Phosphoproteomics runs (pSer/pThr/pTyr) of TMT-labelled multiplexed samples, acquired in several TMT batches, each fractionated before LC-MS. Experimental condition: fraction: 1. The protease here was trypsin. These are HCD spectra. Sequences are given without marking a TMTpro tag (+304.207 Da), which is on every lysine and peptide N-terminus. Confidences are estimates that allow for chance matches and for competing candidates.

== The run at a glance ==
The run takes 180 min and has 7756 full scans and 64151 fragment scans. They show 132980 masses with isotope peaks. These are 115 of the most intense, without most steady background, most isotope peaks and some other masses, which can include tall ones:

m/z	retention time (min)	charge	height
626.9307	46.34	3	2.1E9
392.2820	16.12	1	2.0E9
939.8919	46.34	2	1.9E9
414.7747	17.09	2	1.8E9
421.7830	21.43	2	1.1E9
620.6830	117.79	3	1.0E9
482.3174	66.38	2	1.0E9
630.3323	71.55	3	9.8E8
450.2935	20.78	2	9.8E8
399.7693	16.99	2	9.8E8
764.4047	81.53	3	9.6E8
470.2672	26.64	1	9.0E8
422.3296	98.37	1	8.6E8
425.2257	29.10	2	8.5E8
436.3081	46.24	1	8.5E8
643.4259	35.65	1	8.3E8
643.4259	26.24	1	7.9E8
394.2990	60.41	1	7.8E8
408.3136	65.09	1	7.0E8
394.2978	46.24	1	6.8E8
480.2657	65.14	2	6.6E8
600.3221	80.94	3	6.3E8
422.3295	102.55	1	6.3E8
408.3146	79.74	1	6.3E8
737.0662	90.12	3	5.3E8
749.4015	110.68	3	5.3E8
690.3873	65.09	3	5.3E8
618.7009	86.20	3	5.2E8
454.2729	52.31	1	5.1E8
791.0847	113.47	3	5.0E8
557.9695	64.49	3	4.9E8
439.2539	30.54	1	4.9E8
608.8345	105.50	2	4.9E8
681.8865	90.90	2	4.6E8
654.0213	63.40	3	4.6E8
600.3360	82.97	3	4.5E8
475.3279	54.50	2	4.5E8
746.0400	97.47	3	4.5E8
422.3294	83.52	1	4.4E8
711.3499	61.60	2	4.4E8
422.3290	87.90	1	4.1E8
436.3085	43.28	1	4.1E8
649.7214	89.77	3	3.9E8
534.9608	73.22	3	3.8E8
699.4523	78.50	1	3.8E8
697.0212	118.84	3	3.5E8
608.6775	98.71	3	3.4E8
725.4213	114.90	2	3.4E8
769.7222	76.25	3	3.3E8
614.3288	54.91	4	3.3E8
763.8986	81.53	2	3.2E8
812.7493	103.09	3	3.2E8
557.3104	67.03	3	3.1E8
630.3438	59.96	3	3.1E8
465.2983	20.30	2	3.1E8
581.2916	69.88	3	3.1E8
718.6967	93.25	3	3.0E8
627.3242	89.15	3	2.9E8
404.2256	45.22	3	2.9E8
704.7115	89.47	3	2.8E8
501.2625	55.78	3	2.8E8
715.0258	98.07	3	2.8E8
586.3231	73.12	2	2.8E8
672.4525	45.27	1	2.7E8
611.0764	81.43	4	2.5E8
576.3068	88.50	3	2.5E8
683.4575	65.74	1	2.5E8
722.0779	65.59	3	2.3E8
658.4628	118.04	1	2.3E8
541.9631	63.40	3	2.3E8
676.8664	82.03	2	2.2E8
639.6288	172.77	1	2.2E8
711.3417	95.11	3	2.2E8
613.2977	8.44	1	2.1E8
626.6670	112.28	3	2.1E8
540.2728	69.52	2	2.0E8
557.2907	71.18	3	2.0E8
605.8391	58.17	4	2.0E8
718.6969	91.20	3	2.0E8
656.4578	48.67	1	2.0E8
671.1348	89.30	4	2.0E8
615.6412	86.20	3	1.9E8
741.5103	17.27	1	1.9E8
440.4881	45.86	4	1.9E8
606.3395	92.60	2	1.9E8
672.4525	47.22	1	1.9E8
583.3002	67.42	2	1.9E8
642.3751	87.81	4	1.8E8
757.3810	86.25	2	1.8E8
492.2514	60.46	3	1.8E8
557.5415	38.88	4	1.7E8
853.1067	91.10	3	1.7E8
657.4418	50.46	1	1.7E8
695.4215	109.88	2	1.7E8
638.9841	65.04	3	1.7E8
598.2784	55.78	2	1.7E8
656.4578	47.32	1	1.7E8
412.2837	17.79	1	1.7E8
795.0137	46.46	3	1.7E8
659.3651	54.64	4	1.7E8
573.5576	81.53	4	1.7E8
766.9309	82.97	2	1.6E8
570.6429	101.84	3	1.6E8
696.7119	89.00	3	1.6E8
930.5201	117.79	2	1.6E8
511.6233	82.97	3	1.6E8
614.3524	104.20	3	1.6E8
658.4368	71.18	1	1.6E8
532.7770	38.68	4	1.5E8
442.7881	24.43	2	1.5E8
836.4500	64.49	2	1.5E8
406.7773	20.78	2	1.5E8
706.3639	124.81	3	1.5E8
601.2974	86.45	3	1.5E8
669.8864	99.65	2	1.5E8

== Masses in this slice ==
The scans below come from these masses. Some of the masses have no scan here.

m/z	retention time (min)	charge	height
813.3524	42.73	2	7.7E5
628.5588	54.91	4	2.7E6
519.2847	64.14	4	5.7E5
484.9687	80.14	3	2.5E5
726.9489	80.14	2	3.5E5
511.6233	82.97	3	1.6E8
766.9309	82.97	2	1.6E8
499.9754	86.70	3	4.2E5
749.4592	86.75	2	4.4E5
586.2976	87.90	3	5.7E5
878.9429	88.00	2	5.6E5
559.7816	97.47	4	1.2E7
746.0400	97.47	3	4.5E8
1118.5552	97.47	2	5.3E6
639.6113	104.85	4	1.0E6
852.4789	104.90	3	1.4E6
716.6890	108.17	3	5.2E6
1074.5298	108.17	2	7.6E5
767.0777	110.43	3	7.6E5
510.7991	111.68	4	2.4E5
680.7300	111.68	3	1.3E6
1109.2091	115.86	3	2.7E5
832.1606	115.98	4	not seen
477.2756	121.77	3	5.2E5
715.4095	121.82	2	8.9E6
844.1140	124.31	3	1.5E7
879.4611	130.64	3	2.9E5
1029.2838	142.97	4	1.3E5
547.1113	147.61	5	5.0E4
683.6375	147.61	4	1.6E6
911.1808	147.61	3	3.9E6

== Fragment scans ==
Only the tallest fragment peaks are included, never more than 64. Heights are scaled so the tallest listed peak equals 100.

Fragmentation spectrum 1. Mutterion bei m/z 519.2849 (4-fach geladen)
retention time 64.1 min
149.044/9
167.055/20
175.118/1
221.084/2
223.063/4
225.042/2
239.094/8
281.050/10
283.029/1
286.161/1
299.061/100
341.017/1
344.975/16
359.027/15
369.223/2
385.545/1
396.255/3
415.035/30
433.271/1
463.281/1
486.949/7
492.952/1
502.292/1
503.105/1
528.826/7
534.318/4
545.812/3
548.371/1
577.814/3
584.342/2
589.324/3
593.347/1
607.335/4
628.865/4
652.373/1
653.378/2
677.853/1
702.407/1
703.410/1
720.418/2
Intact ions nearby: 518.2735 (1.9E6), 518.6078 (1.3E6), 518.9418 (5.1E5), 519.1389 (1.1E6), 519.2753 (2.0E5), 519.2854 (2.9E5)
Matched peaks:
175.118  y1 +R
396.255  y4^2 +PSK
577.814  y7^2 +PVS[Phospho]
385.545  y7^3
677.853  y9^2 +AE
433.271  b1 +Q
607.335  b3 +SS
720.418  b4 +L
528.826  y7-98^2
593.347  y8-98^2
628.865  y9-98^2
502.292  b2-18
589.324  b3-18
702.407  b4-18
Candidates:
1. QSSLAEPVS[Phospho]PSKR 80%

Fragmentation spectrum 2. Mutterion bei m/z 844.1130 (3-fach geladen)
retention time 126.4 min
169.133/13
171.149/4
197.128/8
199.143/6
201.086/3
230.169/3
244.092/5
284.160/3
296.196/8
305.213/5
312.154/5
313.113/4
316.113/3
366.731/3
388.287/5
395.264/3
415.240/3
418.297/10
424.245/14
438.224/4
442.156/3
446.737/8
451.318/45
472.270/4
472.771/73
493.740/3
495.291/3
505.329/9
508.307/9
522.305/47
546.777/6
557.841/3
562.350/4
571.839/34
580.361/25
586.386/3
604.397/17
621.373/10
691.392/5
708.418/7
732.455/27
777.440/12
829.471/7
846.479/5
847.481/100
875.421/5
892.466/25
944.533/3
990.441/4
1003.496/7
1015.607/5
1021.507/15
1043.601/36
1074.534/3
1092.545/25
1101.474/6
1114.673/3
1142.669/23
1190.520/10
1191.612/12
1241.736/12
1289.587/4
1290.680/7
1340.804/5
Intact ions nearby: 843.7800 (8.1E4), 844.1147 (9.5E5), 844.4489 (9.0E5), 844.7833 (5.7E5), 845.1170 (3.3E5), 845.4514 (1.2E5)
Matched peaks:
451.318  y1 +K
580.361  y2 +E
708.418  y3 +Q
875.421  y4 +S[Phospho]
990.441  y5 +D
1190.520  y7 +AE
1289.587  y8 +V
418.297  b1 +L
505.329  b2 +S
604.397  b3 +V
732.455  b4 +Q
847.481  b5 +D
944.533  b6 +P
1043.601  b7 +V
1142.669  b8 +V
1241.736  b9 +V
1340.804  b10 +V
562.350  y2-18
691.392  y3-17
777.440  y4-98
892.466  y5-98
446.737  y5-98^2
1021.507  y6-98
1101.474  y6-18
1092.545  y7-98
546.777  y7-98^2
1191.612  y8-98
1290.680  y9-98
586.386  b3-18
829.471  b5-18
1015.607  a7
1114.673  a8
169.133  internal-PV-28
171.149  internal-VV-28
197.128  internal-PV
199.143  internal-VV
201.086  internal-AE
244.092  internal-QD
296.196  internal-PVV
312.154  internal-DPV
316.113  internal-AED
395.264  internal-PVVV
305.213  whole tag
Candidates:
1. LSVQDPVVVVAEDS[Phospho]QEK 99%

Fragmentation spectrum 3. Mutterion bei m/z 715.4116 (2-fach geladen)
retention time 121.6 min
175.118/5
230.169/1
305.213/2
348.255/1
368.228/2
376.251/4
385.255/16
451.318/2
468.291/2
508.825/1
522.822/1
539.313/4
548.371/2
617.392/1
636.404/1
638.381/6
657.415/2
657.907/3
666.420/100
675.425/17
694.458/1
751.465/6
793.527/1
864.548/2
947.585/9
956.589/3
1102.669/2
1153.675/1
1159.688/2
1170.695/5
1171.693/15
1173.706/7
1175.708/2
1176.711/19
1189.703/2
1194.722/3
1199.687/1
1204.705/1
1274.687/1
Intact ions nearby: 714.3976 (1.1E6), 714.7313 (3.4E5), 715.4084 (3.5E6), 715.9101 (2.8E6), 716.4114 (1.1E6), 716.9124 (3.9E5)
Matched peaks:
175.118  y1 +R
385.255  y3 +PL
376.251  b1 +A
539.313  b2 +Y
638.381  b3 +V
751.465  b4 +L
864.548  b5 +I
368.228  y3-17
468.291  y4-98
694.458  y6-98
793.527  y7-98
956.589  y8-98
947.585  b6-98
348.255  a1
666.420  p-98^2
305.213  whole tag
Candidates:
1. AYVLIT[Phospho]PLR 99%

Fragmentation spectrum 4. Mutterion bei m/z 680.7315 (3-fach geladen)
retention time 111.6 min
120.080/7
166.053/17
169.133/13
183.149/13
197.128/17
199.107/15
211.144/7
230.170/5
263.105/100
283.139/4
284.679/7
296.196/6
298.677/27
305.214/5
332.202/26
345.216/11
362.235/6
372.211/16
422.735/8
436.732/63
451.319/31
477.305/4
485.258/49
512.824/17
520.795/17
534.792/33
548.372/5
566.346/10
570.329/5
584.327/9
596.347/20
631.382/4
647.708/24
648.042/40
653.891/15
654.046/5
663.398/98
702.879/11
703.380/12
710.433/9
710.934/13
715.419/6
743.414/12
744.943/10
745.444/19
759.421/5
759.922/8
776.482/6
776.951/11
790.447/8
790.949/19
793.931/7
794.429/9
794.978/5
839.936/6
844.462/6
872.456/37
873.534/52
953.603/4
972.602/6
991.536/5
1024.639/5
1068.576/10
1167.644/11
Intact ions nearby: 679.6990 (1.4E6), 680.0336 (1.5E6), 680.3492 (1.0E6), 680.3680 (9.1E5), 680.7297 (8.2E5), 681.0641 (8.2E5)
Matched peaks:
451.319  y1 +K
566.346  y2 +D
663.398  y3 +P
332.202  y3^2
776.482  y4 +L
873.534  y5 +P
972.602  y6 +V
362.235  b1 +G
596.347  b3 +PH
298.677  b3^2
743.414  b4 +F
372.211  b4^2
872.456  b5 +E
436.732  b5^2
485.258  b6^2 +P
1068.576  b7 +V
534.792  b7^2
1167.644  b8 +V
584.327  b8^2
715.419  a4
844.462  a5
169.133  internal-PV-28
183.149  internal-PL-28
197.128  internal-PV
211.144  internal-PL
296.196  internal-PVV
120.080  Imm-F
305.214  whole tag
Candidates:
1. GPHFEPVVPLPDK 99%

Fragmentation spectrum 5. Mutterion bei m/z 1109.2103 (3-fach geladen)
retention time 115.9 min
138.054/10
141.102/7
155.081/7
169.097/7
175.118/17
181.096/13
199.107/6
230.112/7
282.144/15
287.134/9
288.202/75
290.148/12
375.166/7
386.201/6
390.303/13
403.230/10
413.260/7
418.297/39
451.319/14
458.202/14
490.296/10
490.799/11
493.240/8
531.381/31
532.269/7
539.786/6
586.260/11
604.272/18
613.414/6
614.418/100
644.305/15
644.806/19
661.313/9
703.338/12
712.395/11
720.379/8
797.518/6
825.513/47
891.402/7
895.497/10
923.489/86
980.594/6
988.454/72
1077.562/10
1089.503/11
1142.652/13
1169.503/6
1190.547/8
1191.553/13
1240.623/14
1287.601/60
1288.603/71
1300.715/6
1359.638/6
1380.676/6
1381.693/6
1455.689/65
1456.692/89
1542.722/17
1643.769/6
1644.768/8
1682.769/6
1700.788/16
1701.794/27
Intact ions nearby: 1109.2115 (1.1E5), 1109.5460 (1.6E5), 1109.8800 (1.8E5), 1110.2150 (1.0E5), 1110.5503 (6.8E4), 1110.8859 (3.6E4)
Matched peaks:
175.118  y1 +R
288.202  y2 +L
403.230  y3 +D
532.269  y4 +E
661.313  y5 +E
891.402  y7 +TE
988.454  y8 +P
1089.503  y9 +T
1190.547  y10 +T
1287.601  y11 +P
644.305  y11^2
1455.689  y13 +PA
1542.722  y14 +S
1643.769  y15 +T
1700.788  y16 +G
418.297  b1 +L
531.381  b2 +L
712.395  b3 +T[Phospho]
923.489  b5 +PN
1077.562  b7 +PG
1240.623  b8 +Y
386.201  y3-17
1682.769  y16-18
614.418  b3-98
825.513  b5-98
1142.652  b8-98
1300.715  b10-98
1380.676  b10-18
390.303  a1
895.497  a5
141.102  internal-PA-28
155.081  internal-PG
169.097  internal-PA
181.096  internal-PT-18
199.107  internal-PT
230.112  internal-TQ
287.134  internal-GTQ
375.166  internal-PGYG
586.260  internal-PNPGYG
604.272  internal-PGYGTQ
644.806  y11^2 M+1
1288.603  y11 M+1
1456.692  y13 M+1
1644.768  y15 M+1
1701.794  y16 M+1
Candidates:
1. LLT[Phospho]PNPGYGTQVGTSPAPTTPTEEEDLR 99%

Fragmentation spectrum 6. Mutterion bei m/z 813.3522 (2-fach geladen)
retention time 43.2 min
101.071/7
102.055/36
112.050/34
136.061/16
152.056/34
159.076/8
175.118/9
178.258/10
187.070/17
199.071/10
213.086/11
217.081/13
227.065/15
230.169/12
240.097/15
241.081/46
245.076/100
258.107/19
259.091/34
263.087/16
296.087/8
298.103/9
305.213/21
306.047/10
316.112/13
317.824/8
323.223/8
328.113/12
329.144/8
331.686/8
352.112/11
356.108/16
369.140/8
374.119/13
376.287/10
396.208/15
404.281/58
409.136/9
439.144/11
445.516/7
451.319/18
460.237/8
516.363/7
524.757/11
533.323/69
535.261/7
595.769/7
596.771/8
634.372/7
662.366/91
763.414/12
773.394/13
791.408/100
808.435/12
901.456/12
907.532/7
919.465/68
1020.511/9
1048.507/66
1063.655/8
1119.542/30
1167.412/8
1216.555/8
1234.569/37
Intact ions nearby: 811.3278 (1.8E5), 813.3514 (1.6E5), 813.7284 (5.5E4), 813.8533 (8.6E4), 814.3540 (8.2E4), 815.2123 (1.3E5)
Matched peaks:
263.087  y2 +ED
404.281  b1 +V
533.323  b2 +E
662.366  b3 +E
791.408  b4 +E
919.465  b5 +Q
1048.507  b6 +E
1119.542  b7 +A
1234.569  b8 +D
245.076  y2-18
374.119  y3-18
773.394  b4-18
901.456  b5-18
1216.555  b8-18
376.287  a1
634.372  a3
763.414  a4
1020.511  a6
159.076  internal-AD-28
187.070  internal-AD
240.097  internal-EQ-18
241.081  internal-EE-18
258.107  internal-EQ
259.091  internal-EE
298.103  internal-EAD-18
316.112  internal-EAD
329.144  internal-QEA
101.071  Imm-Q
102.055  Imm-E
305.213  whole tag
Candidates:
1. VEEEQEADEED 99%

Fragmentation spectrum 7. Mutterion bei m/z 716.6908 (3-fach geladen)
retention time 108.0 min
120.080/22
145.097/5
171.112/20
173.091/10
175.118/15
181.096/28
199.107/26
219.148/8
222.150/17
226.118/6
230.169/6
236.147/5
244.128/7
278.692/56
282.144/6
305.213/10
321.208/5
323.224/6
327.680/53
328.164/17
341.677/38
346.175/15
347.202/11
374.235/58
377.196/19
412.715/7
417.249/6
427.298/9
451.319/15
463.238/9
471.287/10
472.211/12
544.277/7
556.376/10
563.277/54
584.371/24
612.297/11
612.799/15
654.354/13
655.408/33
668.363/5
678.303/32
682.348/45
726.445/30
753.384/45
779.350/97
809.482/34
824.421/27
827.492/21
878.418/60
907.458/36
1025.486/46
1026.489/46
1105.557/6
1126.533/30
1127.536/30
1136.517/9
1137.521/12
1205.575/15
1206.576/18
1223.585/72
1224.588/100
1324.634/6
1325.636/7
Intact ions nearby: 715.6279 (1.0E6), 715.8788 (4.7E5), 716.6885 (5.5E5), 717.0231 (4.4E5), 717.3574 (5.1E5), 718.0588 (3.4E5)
Matched peaks:
175.118  y1 +R
347.202  y3 +TA
563.277  y5 +SE
282.144  y5^2
678.303  y6 +D
779.350  y7 +T
878.418  y8 +V
1025.486  y9 +F
1126.533  y10 +T
1223.585  y11 +P
612.297  y11^2
1324.634  y12 +T
472.211  b1 +S[Phospho]
682.348  b3 +PL
753.384  b4 +A
824.421  b5 +A
1205.575  y11-18
471.287  b2-98
584.371  b3-98
655.408  b4-98
726.445  b5-98
827.492  b6-98
907.458  b6-18
1105.557  b8-18
654.354  a3
145.097  internal-AT-28
171.112  internal-TP-28
173.091  internal-AT
181.096  internal-TP-18
199.107  internal-TP
226.118  internal-AAT-18
244.128  internal-AAT
328.164  internal-PTF-18
346.175  internal-PTF
120.080  Imm-F
305.213  whole tag
612.799  y11^2 M+1
1026.489  y9 M+1
1127.536  y10 M+1
1206.576  y11-18 M+1
1224.588  y11 M+1
1325.636  y12 M+1
Candidates:
1. S[Phospho]PLAATPTFVTDSETAR 99%

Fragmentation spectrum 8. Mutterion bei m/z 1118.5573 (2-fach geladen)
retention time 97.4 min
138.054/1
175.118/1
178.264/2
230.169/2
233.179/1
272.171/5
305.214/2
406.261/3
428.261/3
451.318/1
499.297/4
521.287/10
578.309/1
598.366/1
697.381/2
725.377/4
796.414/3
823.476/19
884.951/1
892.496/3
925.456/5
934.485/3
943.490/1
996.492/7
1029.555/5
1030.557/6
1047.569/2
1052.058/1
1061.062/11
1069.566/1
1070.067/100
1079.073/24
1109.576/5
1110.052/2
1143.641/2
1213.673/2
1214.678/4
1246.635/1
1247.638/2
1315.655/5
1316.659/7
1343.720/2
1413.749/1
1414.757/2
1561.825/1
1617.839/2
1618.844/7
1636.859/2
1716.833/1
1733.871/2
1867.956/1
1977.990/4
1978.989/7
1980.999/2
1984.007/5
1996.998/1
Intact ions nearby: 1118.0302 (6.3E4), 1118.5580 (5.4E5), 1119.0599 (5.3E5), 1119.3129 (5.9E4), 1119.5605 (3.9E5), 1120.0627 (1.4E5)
Matched peaks:
175.118  y1 +R
272.171  y2 +P
428.261  y4 +GV
499.297  y5 +A
598.366  y6 +V
823.476  y8 +PQ
406.261  b1 +T
521.287  b2 +D
578.309  b3 +G
725.377  b4 +F
796.414  b5 +A
925.456  b6 +E
996.492  b7 +A
1109.576  b8 +I
1246.635  b9 +H
892.496  y9-98
1029.555  y10-98
1213.673  y12-98
1413.749  y14-98
1617.839  y16-98
1315.655  b10-98
697.381  a4
1069.566  p-98^2
305.214  whole tag
1030.557  y10-98 M+1
1247.638  b9 M+1
1316.659  b10-98 M+1
1414.757  y14-98 M+1
Candidates:
1. TDGFAEAIHS[Phospho]PQVAGVPR 99%

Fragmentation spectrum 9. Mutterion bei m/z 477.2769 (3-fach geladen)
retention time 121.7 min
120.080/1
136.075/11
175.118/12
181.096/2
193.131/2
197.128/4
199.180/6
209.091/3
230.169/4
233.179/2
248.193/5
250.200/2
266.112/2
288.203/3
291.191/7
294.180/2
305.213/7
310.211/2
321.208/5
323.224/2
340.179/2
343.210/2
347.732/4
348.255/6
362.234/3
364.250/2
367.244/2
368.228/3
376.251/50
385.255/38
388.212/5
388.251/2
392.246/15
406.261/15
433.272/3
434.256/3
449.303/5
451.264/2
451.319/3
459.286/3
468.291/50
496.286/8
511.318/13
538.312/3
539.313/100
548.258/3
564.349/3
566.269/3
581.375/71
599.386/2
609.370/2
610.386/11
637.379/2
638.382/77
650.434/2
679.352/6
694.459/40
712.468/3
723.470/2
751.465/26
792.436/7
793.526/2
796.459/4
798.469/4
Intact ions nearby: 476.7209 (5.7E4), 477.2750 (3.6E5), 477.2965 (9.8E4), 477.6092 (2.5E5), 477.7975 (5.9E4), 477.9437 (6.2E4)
The same neutral mass as scan 3, at another charge and at about the same time. Recurring here: that scan's b1, b2, b3, b4, y1 and y3.
Matched peaks:
175.118  y1 +R
288.203  y2 +L
385.255  y3 +P
193.131  y3^2
566.269  y4 +T[Phospho]
679.352  y5 +I
340.179  y5^2
792.436  y6 +L
376.251  b1 +A
539.313  b2 +Y
638.382  b3 +V
751.465  b4 +L
367.244  y3-18
368.228  y3-17
468.291  y4-98
548.258  y4-18
581.375  y5-98
291.191  y5-98^2
694.459  y6-98
347.732  y6-98^2
388.212  y6-17^2
793.526  y7-98
348.255  a1
511.318  a2
610.386  a3
723.470  a4
136.075  Imm-Y
305.213  whole tag
Candidates:
1. AYVLIT[Phospho]PLR 99%

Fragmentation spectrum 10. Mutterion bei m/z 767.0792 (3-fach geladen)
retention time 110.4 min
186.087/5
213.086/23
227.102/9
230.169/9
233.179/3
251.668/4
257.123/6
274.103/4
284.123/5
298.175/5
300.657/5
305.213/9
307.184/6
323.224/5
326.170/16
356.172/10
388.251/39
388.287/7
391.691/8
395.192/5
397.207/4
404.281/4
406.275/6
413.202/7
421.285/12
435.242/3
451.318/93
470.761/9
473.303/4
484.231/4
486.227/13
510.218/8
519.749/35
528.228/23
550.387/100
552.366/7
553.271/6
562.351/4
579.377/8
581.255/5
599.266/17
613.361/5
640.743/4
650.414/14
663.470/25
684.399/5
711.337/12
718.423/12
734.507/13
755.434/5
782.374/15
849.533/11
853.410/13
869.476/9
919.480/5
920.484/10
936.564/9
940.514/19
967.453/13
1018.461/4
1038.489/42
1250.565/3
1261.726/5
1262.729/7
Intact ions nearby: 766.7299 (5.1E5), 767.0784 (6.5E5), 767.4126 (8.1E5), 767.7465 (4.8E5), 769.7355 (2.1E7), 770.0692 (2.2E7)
Matched peaks:
451.318  y1 +K
550.387  y2 +V
663.470  y3 +I
734.507  y4 +A
849.533  y5 +D
936.564  y6 +S
1261.726  y9 +PDL
486.227  b1 +T[Phospho]
711.337  b3 +PQ
782.374  b4 +A
853.410  b5 +A
967.453  b6 +N
1038.489  b7 +A
1250.565  b9 +PD
613.361  b3-98
684.399  b4-98
755.434  b5-98
869.476  b6-98
940.514  b7-98
186.087  internal-AN
213.086  internal-PD
257.123  internal-AAN
274.103  internal-SDA
284.123  internal-APD
326.170  internal-PDL
397.207  internal-APDL
413.202  internal-PDLS
528.228  internal-PDLSD
553.271  internal-PQAANA
599.266  internal-PDLSDA
305.213  whole tag
1262.729  y9 M+1
Candidates:
1. T[Phospho]PQAANAPDLSDAIVK 99%

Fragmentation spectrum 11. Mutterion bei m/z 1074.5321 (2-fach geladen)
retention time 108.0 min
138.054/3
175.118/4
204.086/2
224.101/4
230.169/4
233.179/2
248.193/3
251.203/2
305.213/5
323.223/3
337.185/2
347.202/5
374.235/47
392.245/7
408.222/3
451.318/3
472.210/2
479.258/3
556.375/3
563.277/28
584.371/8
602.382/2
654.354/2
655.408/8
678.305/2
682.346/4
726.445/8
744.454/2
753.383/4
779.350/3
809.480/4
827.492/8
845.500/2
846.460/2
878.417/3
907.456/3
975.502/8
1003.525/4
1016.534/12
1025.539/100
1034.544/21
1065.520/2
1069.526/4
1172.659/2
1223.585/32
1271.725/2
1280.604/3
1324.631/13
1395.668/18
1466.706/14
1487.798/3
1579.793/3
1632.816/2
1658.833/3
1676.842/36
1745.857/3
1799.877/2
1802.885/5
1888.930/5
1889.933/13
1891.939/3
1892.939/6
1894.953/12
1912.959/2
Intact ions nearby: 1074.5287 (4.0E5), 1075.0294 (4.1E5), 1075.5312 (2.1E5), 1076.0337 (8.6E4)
Same neutral mass as scan 7, in a different charge state and at about the same time. The peaks in common include that scan's y1, y3, y5, y6, y7, y8, y11 and y12.
Matched peaks:
175.118  y1 +R
347.202  y3 +TA
563.277  y5 +SE
678.305  y6 +D
779.350  y7 +T
878.417  y8 +V
1223.585  y11 +PTF
1324.631  y12 +T
1395.668  y13 +A
1466.706  y14 +A
1579.793  y15 +L
1676.842  y16 +P
472.210  b1 +S[Phospho]
682.346  b3 +PL
753.383  b4 +A
1658.833  y16-18
584.371  b3-98
655.408  b4-98
726.445  b5-98
827.492  b6-98
907.456  b6-18
1172.659  b9-98
1271.725  b10-98
1487.798  b12-98
654.354  a3
1025.539  p-98^2
1065.520  p-18^2
305.213  whole tag
Candidates:
1. S[Phospho]PLAATPTFVTDSETAR 99%

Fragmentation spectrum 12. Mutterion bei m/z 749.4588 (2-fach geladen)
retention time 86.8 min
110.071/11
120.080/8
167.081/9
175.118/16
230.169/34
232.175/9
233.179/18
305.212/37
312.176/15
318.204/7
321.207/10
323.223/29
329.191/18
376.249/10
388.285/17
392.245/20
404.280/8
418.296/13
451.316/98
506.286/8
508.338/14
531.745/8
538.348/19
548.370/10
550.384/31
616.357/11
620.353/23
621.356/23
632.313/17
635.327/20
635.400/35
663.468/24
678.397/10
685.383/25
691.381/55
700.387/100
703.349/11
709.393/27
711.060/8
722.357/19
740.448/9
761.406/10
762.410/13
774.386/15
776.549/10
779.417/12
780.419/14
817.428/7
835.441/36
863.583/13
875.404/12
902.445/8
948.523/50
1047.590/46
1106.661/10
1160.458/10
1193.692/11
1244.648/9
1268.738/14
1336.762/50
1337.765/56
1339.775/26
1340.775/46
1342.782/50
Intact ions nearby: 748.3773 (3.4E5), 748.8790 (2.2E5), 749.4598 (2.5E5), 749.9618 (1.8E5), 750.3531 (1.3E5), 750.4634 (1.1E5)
Matched peaks:
451.316  y1 +K
550.384  y2 +V
663.468  y3 +L
776.549  y4 +L
863.583  y5 +S
1106.661  y8 +GGE
392.245  b1 +S
506.286  b3 +GG
635.327  b4 +E
722.357  b5 +S
835.441  b6 +L
948.523  b7 +L
1047.590  b8 +V
817.428  b6-18
740.448  p-18^2
305.212  whole tag
Candidates:
1. SGGESLLVK 99%

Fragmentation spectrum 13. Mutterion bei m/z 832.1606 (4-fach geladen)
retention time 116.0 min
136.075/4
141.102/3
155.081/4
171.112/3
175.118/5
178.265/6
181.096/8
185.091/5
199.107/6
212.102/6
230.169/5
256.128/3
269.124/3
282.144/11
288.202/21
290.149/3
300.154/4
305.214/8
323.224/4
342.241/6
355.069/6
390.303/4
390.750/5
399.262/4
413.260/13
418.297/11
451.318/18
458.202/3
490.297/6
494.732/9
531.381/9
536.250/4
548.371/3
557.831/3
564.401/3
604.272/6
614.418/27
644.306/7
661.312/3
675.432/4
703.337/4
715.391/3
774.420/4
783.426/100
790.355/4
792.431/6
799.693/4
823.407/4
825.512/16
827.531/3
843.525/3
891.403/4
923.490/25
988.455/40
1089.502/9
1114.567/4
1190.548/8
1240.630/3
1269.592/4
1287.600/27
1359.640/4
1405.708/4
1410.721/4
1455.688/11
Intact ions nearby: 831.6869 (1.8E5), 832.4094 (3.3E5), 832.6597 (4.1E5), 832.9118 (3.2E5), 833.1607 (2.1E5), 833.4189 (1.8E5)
Same neutral mass as scan 5, in a different charge state and at about the same time. The peaks in common include scan 5's y5, y7, y8, y9, y10, y11, y11^2 and y13.
Matched peaks:
175.118  y1 +R
288.202  y2 +L
661.312  y5 +EED
790.355  y6 +E
891.403  y7 +T
988.455  y8 +P
494.732  y8^2
1089.502  y9 +T
1190.548  y10 +T
1287.600  y11 +P
644.306  y11^2
1455.688  y13 +PA
418.297  b1 +L
531.381  b2 +L
923.490  b5 +T[Phospho]PN
1240.630  b8 +PGY
536.250  y9-18^2
1269.592  y11-18
614.418  b3-98
825.512  b5-98
390.303  a1
155.081  internal-PG
171.112  internal-PT-28
181.096  internal-PT-18
185.091  internal-SP
199.107  internal-PT
212.102  internal-PN
256.128  internal-SPA
269.124  internal-NPG
282.144  internal-PTT-18
300.154  internal-PTT
604.272  internal-PGYGTQ
136.075  Imm-Y
305.214  whole tag
Candidates:
1. LLT[Phospho]PNPGYGTQVGTSPAPTTPTEEEDLR 99%

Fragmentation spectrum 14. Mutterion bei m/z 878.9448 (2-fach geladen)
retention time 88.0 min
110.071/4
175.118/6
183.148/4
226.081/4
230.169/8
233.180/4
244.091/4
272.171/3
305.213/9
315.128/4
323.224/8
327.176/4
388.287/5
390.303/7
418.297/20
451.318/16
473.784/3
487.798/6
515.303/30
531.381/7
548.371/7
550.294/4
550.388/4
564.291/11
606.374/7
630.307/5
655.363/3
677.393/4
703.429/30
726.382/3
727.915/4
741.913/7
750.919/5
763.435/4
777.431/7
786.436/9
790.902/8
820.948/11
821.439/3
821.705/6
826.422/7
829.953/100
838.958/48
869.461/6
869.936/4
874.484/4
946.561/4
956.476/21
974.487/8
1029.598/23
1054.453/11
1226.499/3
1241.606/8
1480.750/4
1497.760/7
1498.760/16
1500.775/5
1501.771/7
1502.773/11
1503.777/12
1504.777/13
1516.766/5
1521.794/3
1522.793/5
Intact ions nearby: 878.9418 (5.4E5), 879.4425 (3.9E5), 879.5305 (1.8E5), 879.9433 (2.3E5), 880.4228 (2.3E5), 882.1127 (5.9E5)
Matched peaks:
630.307  y6
1054.453  y9 +SRT[Phospho]
1226.499  y11 +GD
418.297  b1 +L
531.381  b2 +L
703.429  b4 +GD
946.561  b6 +SR
473.784  b6^2
564.291  b7^2 +T[Phospho]
726.382  b10^2 +PIN
790.902  b11^2 +E
826.422  b12^2 +A
956.476  y9-98
1241.606  y12-98
1029.598  b7-98
515.303  b7-98^2
677.393  b10-98^2
741.913  b11-98^2
777.431  b12-98^2
390.303  a1
829.953  p-98^2
869.936  p-18^2
226.081  internal-NE-18
244.091  internal-NE
315.128  internal-NEA
305.213  whole tag
Candidates:
1. LLGDSRT[Phospho]PINEAS 99%

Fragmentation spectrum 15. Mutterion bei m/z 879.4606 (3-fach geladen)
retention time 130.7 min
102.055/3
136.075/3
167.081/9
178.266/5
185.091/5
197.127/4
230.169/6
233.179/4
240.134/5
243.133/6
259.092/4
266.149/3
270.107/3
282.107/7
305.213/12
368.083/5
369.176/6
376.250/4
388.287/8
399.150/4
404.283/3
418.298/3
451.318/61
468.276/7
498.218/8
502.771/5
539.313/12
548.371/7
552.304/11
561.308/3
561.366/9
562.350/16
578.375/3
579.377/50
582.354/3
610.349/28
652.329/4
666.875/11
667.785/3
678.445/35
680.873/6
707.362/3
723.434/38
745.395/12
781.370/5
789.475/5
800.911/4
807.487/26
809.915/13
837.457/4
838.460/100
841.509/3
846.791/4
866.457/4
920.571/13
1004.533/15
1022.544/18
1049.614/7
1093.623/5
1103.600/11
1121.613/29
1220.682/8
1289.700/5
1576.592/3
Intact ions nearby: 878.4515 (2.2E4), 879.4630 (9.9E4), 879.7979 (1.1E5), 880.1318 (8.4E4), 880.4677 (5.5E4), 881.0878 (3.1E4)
Matched peaks:
451.318  y1 +K
579.377  y2 +Q
678.445  y3 +V
807.487  y4 +E
920.571  y5 +L
1049.614  y6 +E
468.276  b1 +Y
539.313  b2 +A
610.349  b3 +A
723.434  b4 +I
838.460  b5 +D
1022.544  b7 +PS
1121.613  b8 +V
1220.682  b9 +V
561.366  y2-18
562.350  y2-17
789.475  y4-18
1004.533  b7-18
1103.600  b8-18
1289.700  b10-98
582.354  a3
1093.623  a8
167.081  internal-PS-18
185.091  internal-PS
243.133  internal-EL
259.092  internal-EE
368.083  internal-S[Phospho]AE
102.055  Imm-E
136.075  Imm-Y
305.213  whole tag
Candidates:
1. YAAIDPSVVS[Phospho]AEELEVQK 99%

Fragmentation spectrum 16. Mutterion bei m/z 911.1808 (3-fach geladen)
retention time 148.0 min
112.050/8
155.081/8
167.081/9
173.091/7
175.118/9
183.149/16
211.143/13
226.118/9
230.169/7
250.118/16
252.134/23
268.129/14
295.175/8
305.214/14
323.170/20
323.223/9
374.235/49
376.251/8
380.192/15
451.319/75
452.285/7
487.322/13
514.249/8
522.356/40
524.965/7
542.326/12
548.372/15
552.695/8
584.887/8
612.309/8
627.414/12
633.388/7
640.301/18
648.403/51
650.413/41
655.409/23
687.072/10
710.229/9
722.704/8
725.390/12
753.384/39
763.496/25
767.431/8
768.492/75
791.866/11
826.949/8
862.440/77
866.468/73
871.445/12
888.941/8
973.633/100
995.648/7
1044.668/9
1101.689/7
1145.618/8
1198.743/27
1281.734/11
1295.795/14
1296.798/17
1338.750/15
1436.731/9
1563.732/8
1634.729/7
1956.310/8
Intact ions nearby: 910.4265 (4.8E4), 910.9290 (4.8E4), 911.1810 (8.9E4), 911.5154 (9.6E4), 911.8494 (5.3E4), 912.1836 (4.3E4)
Matched peaks:
451.319  y1 +K
522.356  y2 +A
650.413  y3 +Q
763.496  y4 +L
973.633  y6 +PL
487.322  y6^2
1044.668  y7 +A
1101.689  y8 +G
1198.743  y9 +P
1295.795  y10 +P
648.403  y10^2
640.301  b3 +S[Phospho]PA
753.384  b4 +L
866.468  b5 +L
1436.731  b11
633.388  y3-17
542.326  b3-98
655.409  b4-98
768.492  b5-98
1281.734  b10-98
1338.750  b11-98
612.309  a3
725.390  a4
155.081  internal-GP
183.149  internal-LP-28
211.143  internal-LP
226.118  internal-PGA
252.134  internal-GPP
323.170  internal-PPGA
452.285  internal-PLLQ
514.249  internal-PSTVE
305.214  whole tag
1296.798  y10 M+1
Candidates:
1. S[Phospho]PALLPSTVEGPPGAPLLQAK 99%

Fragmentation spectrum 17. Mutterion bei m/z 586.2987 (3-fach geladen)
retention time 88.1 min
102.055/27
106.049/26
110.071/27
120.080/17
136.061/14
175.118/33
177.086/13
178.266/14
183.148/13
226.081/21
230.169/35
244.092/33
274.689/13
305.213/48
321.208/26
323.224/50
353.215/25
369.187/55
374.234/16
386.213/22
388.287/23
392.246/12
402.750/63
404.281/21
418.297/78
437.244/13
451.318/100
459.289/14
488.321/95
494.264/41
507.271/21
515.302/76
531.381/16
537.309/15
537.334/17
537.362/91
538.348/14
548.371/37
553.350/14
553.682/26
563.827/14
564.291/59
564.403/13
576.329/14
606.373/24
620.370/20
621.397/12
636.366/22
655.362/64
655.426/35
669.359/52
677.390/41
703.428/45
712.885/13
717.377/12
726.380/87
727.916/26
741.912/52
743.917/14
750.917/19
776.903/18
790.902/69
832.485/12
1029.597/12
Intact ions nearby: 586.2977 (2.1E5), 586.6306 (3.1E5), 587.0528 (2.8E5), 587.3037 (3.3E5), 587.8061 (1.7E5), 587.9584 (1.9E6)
The same neutral mass as scan 14, at another charge and at about the same time. Shared peaks include that scan's b1, b2, b4, b7^2, b10^2 and b11^2.
Matched peaks:
106.049  y1 +S
177.086  y2 +A
418.297  b1 +L
531.381  b2 +L
703.428  b4 +GD
564.291  b7^2 +SRT[Phospho]
669.359  b9^2 +PI
726.380  b10^2 +N
790.902  b11^2 +E
1029.597  b7-98
515.302  b7-98^2
563.827  b8-98^2
620.370  b9-98^2
677.390  b10-98^2
717.377  b10-18^2
741.912  b11-98^2
102.055  Imm-E
305.213  whole tag
Candidates:
1. LLGDSRT[Phospho]PINEAS 60%
2. LLGDS[Phospho]RTPINEAS 40%

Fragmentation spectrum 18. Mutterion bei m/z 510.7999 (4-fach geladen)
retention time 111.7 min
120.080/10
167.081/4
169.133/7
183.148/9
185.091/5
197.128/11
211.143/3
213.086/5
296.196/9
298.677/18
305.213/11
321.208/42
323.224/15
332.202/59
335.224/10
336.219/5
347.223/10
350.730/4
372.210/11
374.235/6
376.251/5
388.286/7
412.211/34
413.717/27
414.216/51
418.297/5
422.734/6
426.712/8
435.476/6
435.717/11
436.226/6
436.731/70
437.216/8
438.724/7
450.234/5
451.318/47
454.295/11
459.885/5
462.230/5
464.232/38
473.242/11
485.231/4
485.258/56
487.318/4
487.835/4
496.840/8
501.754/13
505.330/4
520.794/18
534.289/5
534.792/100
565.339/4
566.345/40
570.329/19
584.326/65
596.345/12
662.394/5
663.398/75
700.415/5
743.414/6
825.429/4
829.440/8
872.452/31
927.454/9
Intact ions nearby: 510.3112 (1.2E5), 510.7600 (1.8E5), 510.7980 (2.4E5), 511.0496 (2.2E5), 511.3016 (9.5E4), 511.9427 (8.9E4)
Same neutral mass as scan 4, at another charge and at about the same time. Shared peaks include that scan's b5^2, b6^2, b7^2, b8^2, y1, y2, y3 and y3^2.
Matched peaks:
451.318  y1 +K
566.345  y2 +D
663.398  y3 +P
332.202  y3^2
596.345  b3 +GPH
298.677  b3^2
743.414  b4 +F
372.210  b4^2
872.452  b5 +E
436.731  b5^2
485.258  b6^2 +P
534.792  b7^2 +V
584.326  b8^2 +V
169.133  internal-PV-28
183.148  internal-PL-28
185.091  internal-PD-28
197.128  internal-PV
211.143  internal-PL
213.086  internal-PD
296.196  internal-PVV
120.080  Imm-F
305.213  whole tag
Candidates:
1. GPHFEPVVPLPDK 99%

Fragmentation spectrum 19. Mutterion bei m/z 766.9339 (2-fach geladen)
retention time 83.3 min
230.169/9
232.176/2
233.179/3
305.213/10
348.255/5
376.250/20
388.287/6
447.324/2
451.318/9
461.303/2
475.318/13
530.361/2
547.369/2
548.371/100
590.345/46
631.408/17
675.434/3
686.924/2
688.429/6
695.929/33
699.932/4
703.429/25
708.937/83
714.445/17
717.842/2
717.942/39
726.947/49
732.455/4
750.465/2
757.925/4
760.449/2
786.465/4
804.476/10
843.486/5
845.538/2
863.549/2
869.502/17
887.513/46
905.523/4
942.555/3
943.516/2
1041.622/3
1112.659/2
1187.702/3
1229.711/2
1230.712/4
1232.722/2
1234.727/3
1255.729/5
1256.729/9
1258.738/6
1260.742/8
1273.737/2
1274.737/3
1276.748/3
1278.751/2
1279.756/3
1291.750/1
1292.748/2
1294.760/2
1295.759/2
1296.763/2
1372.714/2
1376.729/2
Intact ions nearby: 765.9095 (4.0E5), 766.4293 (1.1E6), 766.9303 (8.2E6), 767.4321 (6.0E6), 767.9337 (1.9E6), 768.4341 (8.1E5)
Matched peaks:
451.318  y1 +K
548.371  y2 +P
943.516  y5 +ITT[Phospho]
376.250  b1 +A
475.318  b2 +V
590.345  b3 +D
703.429  b4 +I
804.476  b5 +T
530.361  y2-18
631.408  y3-98
732.455  y4-98
845.538  y5-98
786.465  b5-18
887.513  b6-98
348.255  a1
447.324  a2
675.434  a4
717.942  p-98^2
757.925  p-18^2
305.213  whole tag
Candidates:
1. AVDITT[Phospho]PK 99%

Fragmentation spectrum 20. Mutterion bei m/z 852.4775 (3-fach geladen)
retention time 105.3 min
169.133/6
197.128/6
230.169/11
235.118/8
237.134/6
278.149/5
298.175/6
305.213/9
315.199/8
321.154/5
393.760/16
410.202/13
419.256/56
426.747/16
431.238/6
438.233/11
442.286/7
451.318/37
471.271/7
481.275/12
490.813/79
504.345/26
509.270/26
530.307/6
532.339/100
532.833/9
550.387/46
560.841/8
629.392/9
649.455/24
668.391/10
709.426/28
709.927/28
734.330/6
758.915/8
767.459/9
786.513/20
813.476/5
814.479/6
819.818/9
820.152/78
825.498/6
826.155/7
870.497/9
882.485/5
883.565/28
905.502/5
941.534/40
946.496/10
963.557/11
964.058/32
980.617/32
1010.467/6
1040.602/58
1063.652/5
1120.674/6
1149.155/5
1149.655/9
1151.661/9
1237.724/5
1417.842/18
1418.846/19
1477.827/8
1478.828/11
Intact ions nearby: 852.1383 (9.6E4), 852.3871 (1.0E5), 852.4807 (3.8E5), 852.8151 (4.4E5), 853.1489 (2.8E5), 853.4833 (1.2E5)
Matched peaks:
451.318  y1 +K
550.387  y2 +V
649.455  y3 +V
786.513  y4 +H
393.760  y4^2
883.565  y5 +P
442.286  y5^2
980.617  y6 +P
490.813  y6^2
419.256  b1 +N
532.339  b2 +L
629.392  b3 +P
813.476  b5 +PS
870.497  b6 +G
941.534  b7 +A
1040.602  b8 +V
1063.652  y7-98
1120.674  y8-98
560.841  y8-98^2
1417.842  y11-98
963.557  y17-98^2
1477.827  b13-98
504.345  a2
819.818  p-98^3
169.133  internal-VP-28
197.128  internal-VP
235.118  internal-PH
237.134  internal-HV
298.175  internal-PVT
410.202  internal-PPSGA
431.238  internal-PPHV
509.270  internal-PPSGAV
530.307  internal-PPHVV
305.213  whole tag
1418.846  y11-98 M+1
1478.828  b13-98 M+1
Candidates:
1. NLPPSGAVPVTGT[Phospho]PPHVVK 99%

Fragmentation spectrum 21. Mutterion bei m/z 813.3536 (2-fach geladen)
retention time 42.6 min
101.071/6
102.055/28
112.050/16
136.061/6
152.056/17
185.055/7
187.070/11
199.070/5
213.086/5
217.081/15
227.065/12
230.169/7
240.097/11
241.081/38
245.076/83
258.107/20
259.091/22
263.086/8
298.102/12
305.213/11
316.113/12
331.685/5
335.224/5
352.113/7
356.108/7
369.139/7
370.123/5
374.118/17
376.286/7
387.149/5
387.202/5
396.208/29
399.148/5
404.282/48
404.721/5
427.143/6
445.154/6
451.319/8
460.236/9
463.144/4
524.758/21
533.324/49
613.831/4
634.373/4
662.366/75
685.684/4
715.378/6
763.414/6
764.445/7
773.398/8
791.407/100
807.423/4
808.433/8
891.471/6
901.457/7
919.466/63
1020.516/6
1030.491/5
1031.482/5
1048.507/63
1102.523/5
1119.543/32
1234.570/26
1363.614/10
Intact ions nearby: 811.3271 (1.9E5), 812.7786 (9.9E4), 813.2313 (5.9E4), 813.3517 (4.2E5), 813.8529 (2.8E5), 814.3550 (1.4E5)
Same precursor as scan 6. Recurring here: that scan's b2, b3, b4, b5, b6, b7, b8 and y2.
Matched peaks:
263.086  y2 +ED
404.282  b1 +V
533.324  b2 +E
662.366  b3 +E
791.407  b4 +E
919.466  b5 +Q
1048.507  b6 +E
1119.543  b7 +A
1234.570  b8 +D
1363.614  b9 +E
245.076  y2-18
374.118  y3-18
773.398  b4-18
901.457  b5-18
1030.491  b6-18
1031.482  b6-17
1102.523  b7-17
376.286  a1
634.373  a3
763.414  a4
891.471  a5
1020.516  a6
187.070  internal-AD
240.097  internal-EQ-18
241.081  internal-EE-18
258.107  internal-EQ
259.091  internal-EE
298.102  internal-EAD-18
316.113  internal-EAD
369.139  internal-EEQ-18
387.149  internal-EEQ
445.154  internal-EADE
101.071  Imm-Q
102.055  Imm-E
305.213  whole tag
Candidates:
1. VEEEQEADEED 99%

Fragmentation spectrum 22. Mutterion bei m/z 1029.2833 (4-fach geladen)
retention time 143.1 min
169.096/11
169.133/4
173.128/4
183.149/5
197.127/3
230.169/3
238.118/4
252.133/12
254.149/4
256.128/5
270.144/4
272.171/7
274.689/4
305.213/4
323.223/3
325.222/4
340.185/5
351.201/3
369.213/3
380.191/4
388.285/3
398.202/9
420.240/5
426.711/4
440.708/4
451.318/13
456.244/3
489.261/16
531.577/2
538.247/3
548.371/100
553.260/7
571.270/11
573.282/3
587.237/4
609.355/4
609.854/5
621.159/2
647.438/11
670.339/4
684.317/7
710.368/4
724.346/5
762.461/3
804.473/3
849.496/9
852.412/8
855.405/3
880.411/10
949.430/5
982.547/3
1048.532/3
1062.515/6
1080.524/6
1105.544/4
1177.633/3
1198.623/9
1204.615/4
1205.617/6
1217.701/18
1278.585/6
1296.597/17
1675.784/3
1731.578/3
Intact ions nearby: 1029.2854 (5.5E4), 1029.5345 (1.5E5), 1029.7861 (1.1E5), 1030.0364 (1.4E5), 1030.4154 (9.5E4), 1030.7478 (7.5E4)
Matched peaks:
451.318  y1 +K
548.371  y2 +P
274.689  y2^2
647.438  y3 +V
762.461  y4 +D
849.496  y5 +S
1217.701  y9
609.355  y9^2
420.240  b1 +D
587.237  b2 +S[Phospho]
880.411  b5 +PPV
1080.524  b7 +SL
1296.597  b9 +SE
489.261  b2-98
949.430  b6-18
982.547  b7-98
1062.515  b7-18
1198.623  b9-98
1278.585  b9-18
1675.784  b13-18
852.412  a5
169.096  internal-PA
169.133  internal-PV-28
197.127  internal-PV
238.118  internal-PAS-18
252.133  internal-PAT-18
254.149  internal-PVG
256.128  internal-PAS
270.144  internal-PAT
340.185  internal-PLE
369.213  internal-PASL
398.202  internal-PATQ
456.244  internal-PASLS
571.270  internal-PASLSD
684.317  internal-PLETDQ
305.213  whole tag
609.854  y9^2 M+1
Candidates:
1. DS[Phospho]PPVSLSEPATQPAPLETDQPVGVPASLSDVPK 90%

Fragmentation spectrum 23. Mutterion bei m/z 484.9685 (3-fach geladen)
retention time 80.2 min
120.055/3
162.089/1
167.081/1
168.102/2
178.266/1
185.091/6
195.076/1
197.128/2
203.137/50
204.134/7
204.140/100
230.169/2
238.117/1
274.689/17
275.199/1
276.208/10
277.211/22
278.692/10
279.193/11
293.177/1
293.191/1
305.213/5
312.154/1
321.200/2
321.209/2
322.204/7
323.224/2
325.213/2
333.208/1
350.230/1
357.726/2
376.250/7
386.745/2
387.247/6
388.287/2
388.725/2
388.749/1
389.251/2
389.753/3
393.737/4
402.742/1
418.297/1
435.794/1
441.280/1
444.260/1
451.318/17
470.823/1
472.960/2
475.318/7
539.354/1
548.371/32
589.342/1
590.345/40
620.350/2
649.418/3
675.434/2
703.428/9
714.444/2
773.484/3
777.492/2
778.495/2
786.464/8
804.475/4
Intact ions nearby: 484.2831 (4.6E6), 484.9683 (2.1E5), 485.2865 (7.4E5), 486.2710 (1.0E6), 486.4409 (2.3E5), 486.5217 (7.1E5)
Against scan 19, this peptide measures about 79.97 Da lighter. Shared peaks include scan 19's b1, b2, b3, b4, b5, y1 and y2.
Matched peaks:
451.318  y1 +K
548.371  y2 +P
274.689  y2^2
649.418  y3 +T
325.213  y3^2
376.250  b1 +A
475.318  b2 +V
590.345  b3 +D
703.428  b4 +I
804.475  b5 +T
786.464  b5-18
675.434  a4
305.213  whole tag
Candidates:
1. AVDITTPK 99%

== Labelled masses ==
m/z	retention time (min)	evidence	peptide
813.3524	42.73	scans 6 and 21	VEEEQEADEED
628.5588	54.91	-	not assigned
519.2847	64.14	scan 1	QSSLAEPVS[Phospho]PSKR (uncertain)
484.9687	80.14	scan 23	AVDITTPK
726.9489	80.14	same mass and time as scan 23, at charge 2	AVDITTPK
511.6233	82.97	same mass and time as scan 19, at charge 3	AVDITT[Phospho]PK
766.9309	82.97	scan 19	AVDITT[Phospho]PK
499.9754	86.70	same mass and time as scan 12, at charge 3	SGGESLLVK
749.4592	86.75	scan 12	SGGESLLVK
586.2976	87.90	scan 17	LLGDSRT[Phospho]PINEAS (site uncertain)
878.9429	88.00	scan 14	LLGDSRT[Phospho]PINEAS
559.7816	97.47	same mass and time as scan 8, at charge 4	TDGFAEAIHS[Phospho]PQVAGVPR
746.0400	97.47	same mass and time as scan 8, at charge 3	TDGFAEAIHS[Phospho]PQVAGVPR
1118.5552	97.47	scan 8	TDGFAEAIHS[Phospho]PQVAGVPR
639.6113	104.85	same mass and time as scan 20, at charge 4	NLPPSGAVPVTGT[Phospho]PPHVVK
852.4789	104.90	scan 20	NLPPSGAVPVTGT[Phospho]PPHVVK
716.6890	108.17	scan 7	S[Phospho]PLAATPTFVTDSETAR
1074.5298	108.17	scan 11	S[Phospho]PLAATPTFVTDSETAR
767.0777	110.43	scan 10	T[Phospho]PQAANAPDLSDAIVK
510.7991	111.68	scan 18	GPHFEPVVPLPDK
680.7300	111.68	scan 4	GPHFEPVVPLPDK
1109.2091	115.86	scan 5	LLT[Phospho]PNPGYGTQVGTSPAPTTPTEEEDLR
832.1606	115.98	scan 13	LLT[Phospho]PNPGYGTQVGTSPAPTTPTEEEDLR
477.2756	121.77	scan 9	AYVLIT[Phospho]PLR
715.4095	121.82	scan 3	AYVLIT[Phospho]PLR
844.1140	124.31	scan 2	LSVQDPVVVVAEDS[Phospho]QEK
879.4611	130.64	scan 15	YAAIDPSVVS[Phospho]AEELEVQK
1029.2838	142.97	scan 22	DS[Phospho]PPVSLSEPATQPAPLETDQPVGVPASLSDVPK
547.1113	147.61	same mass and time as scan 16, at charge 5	S[Phospho]PALLPSTVEGPPGAPLLQAK
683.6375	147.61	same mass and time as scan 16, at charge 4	S[Phospho]PALLPSTVEGPPGAPLLQAK
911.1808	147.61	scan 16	S[Phospho]PALLPSTVEGPPGAPLLQAK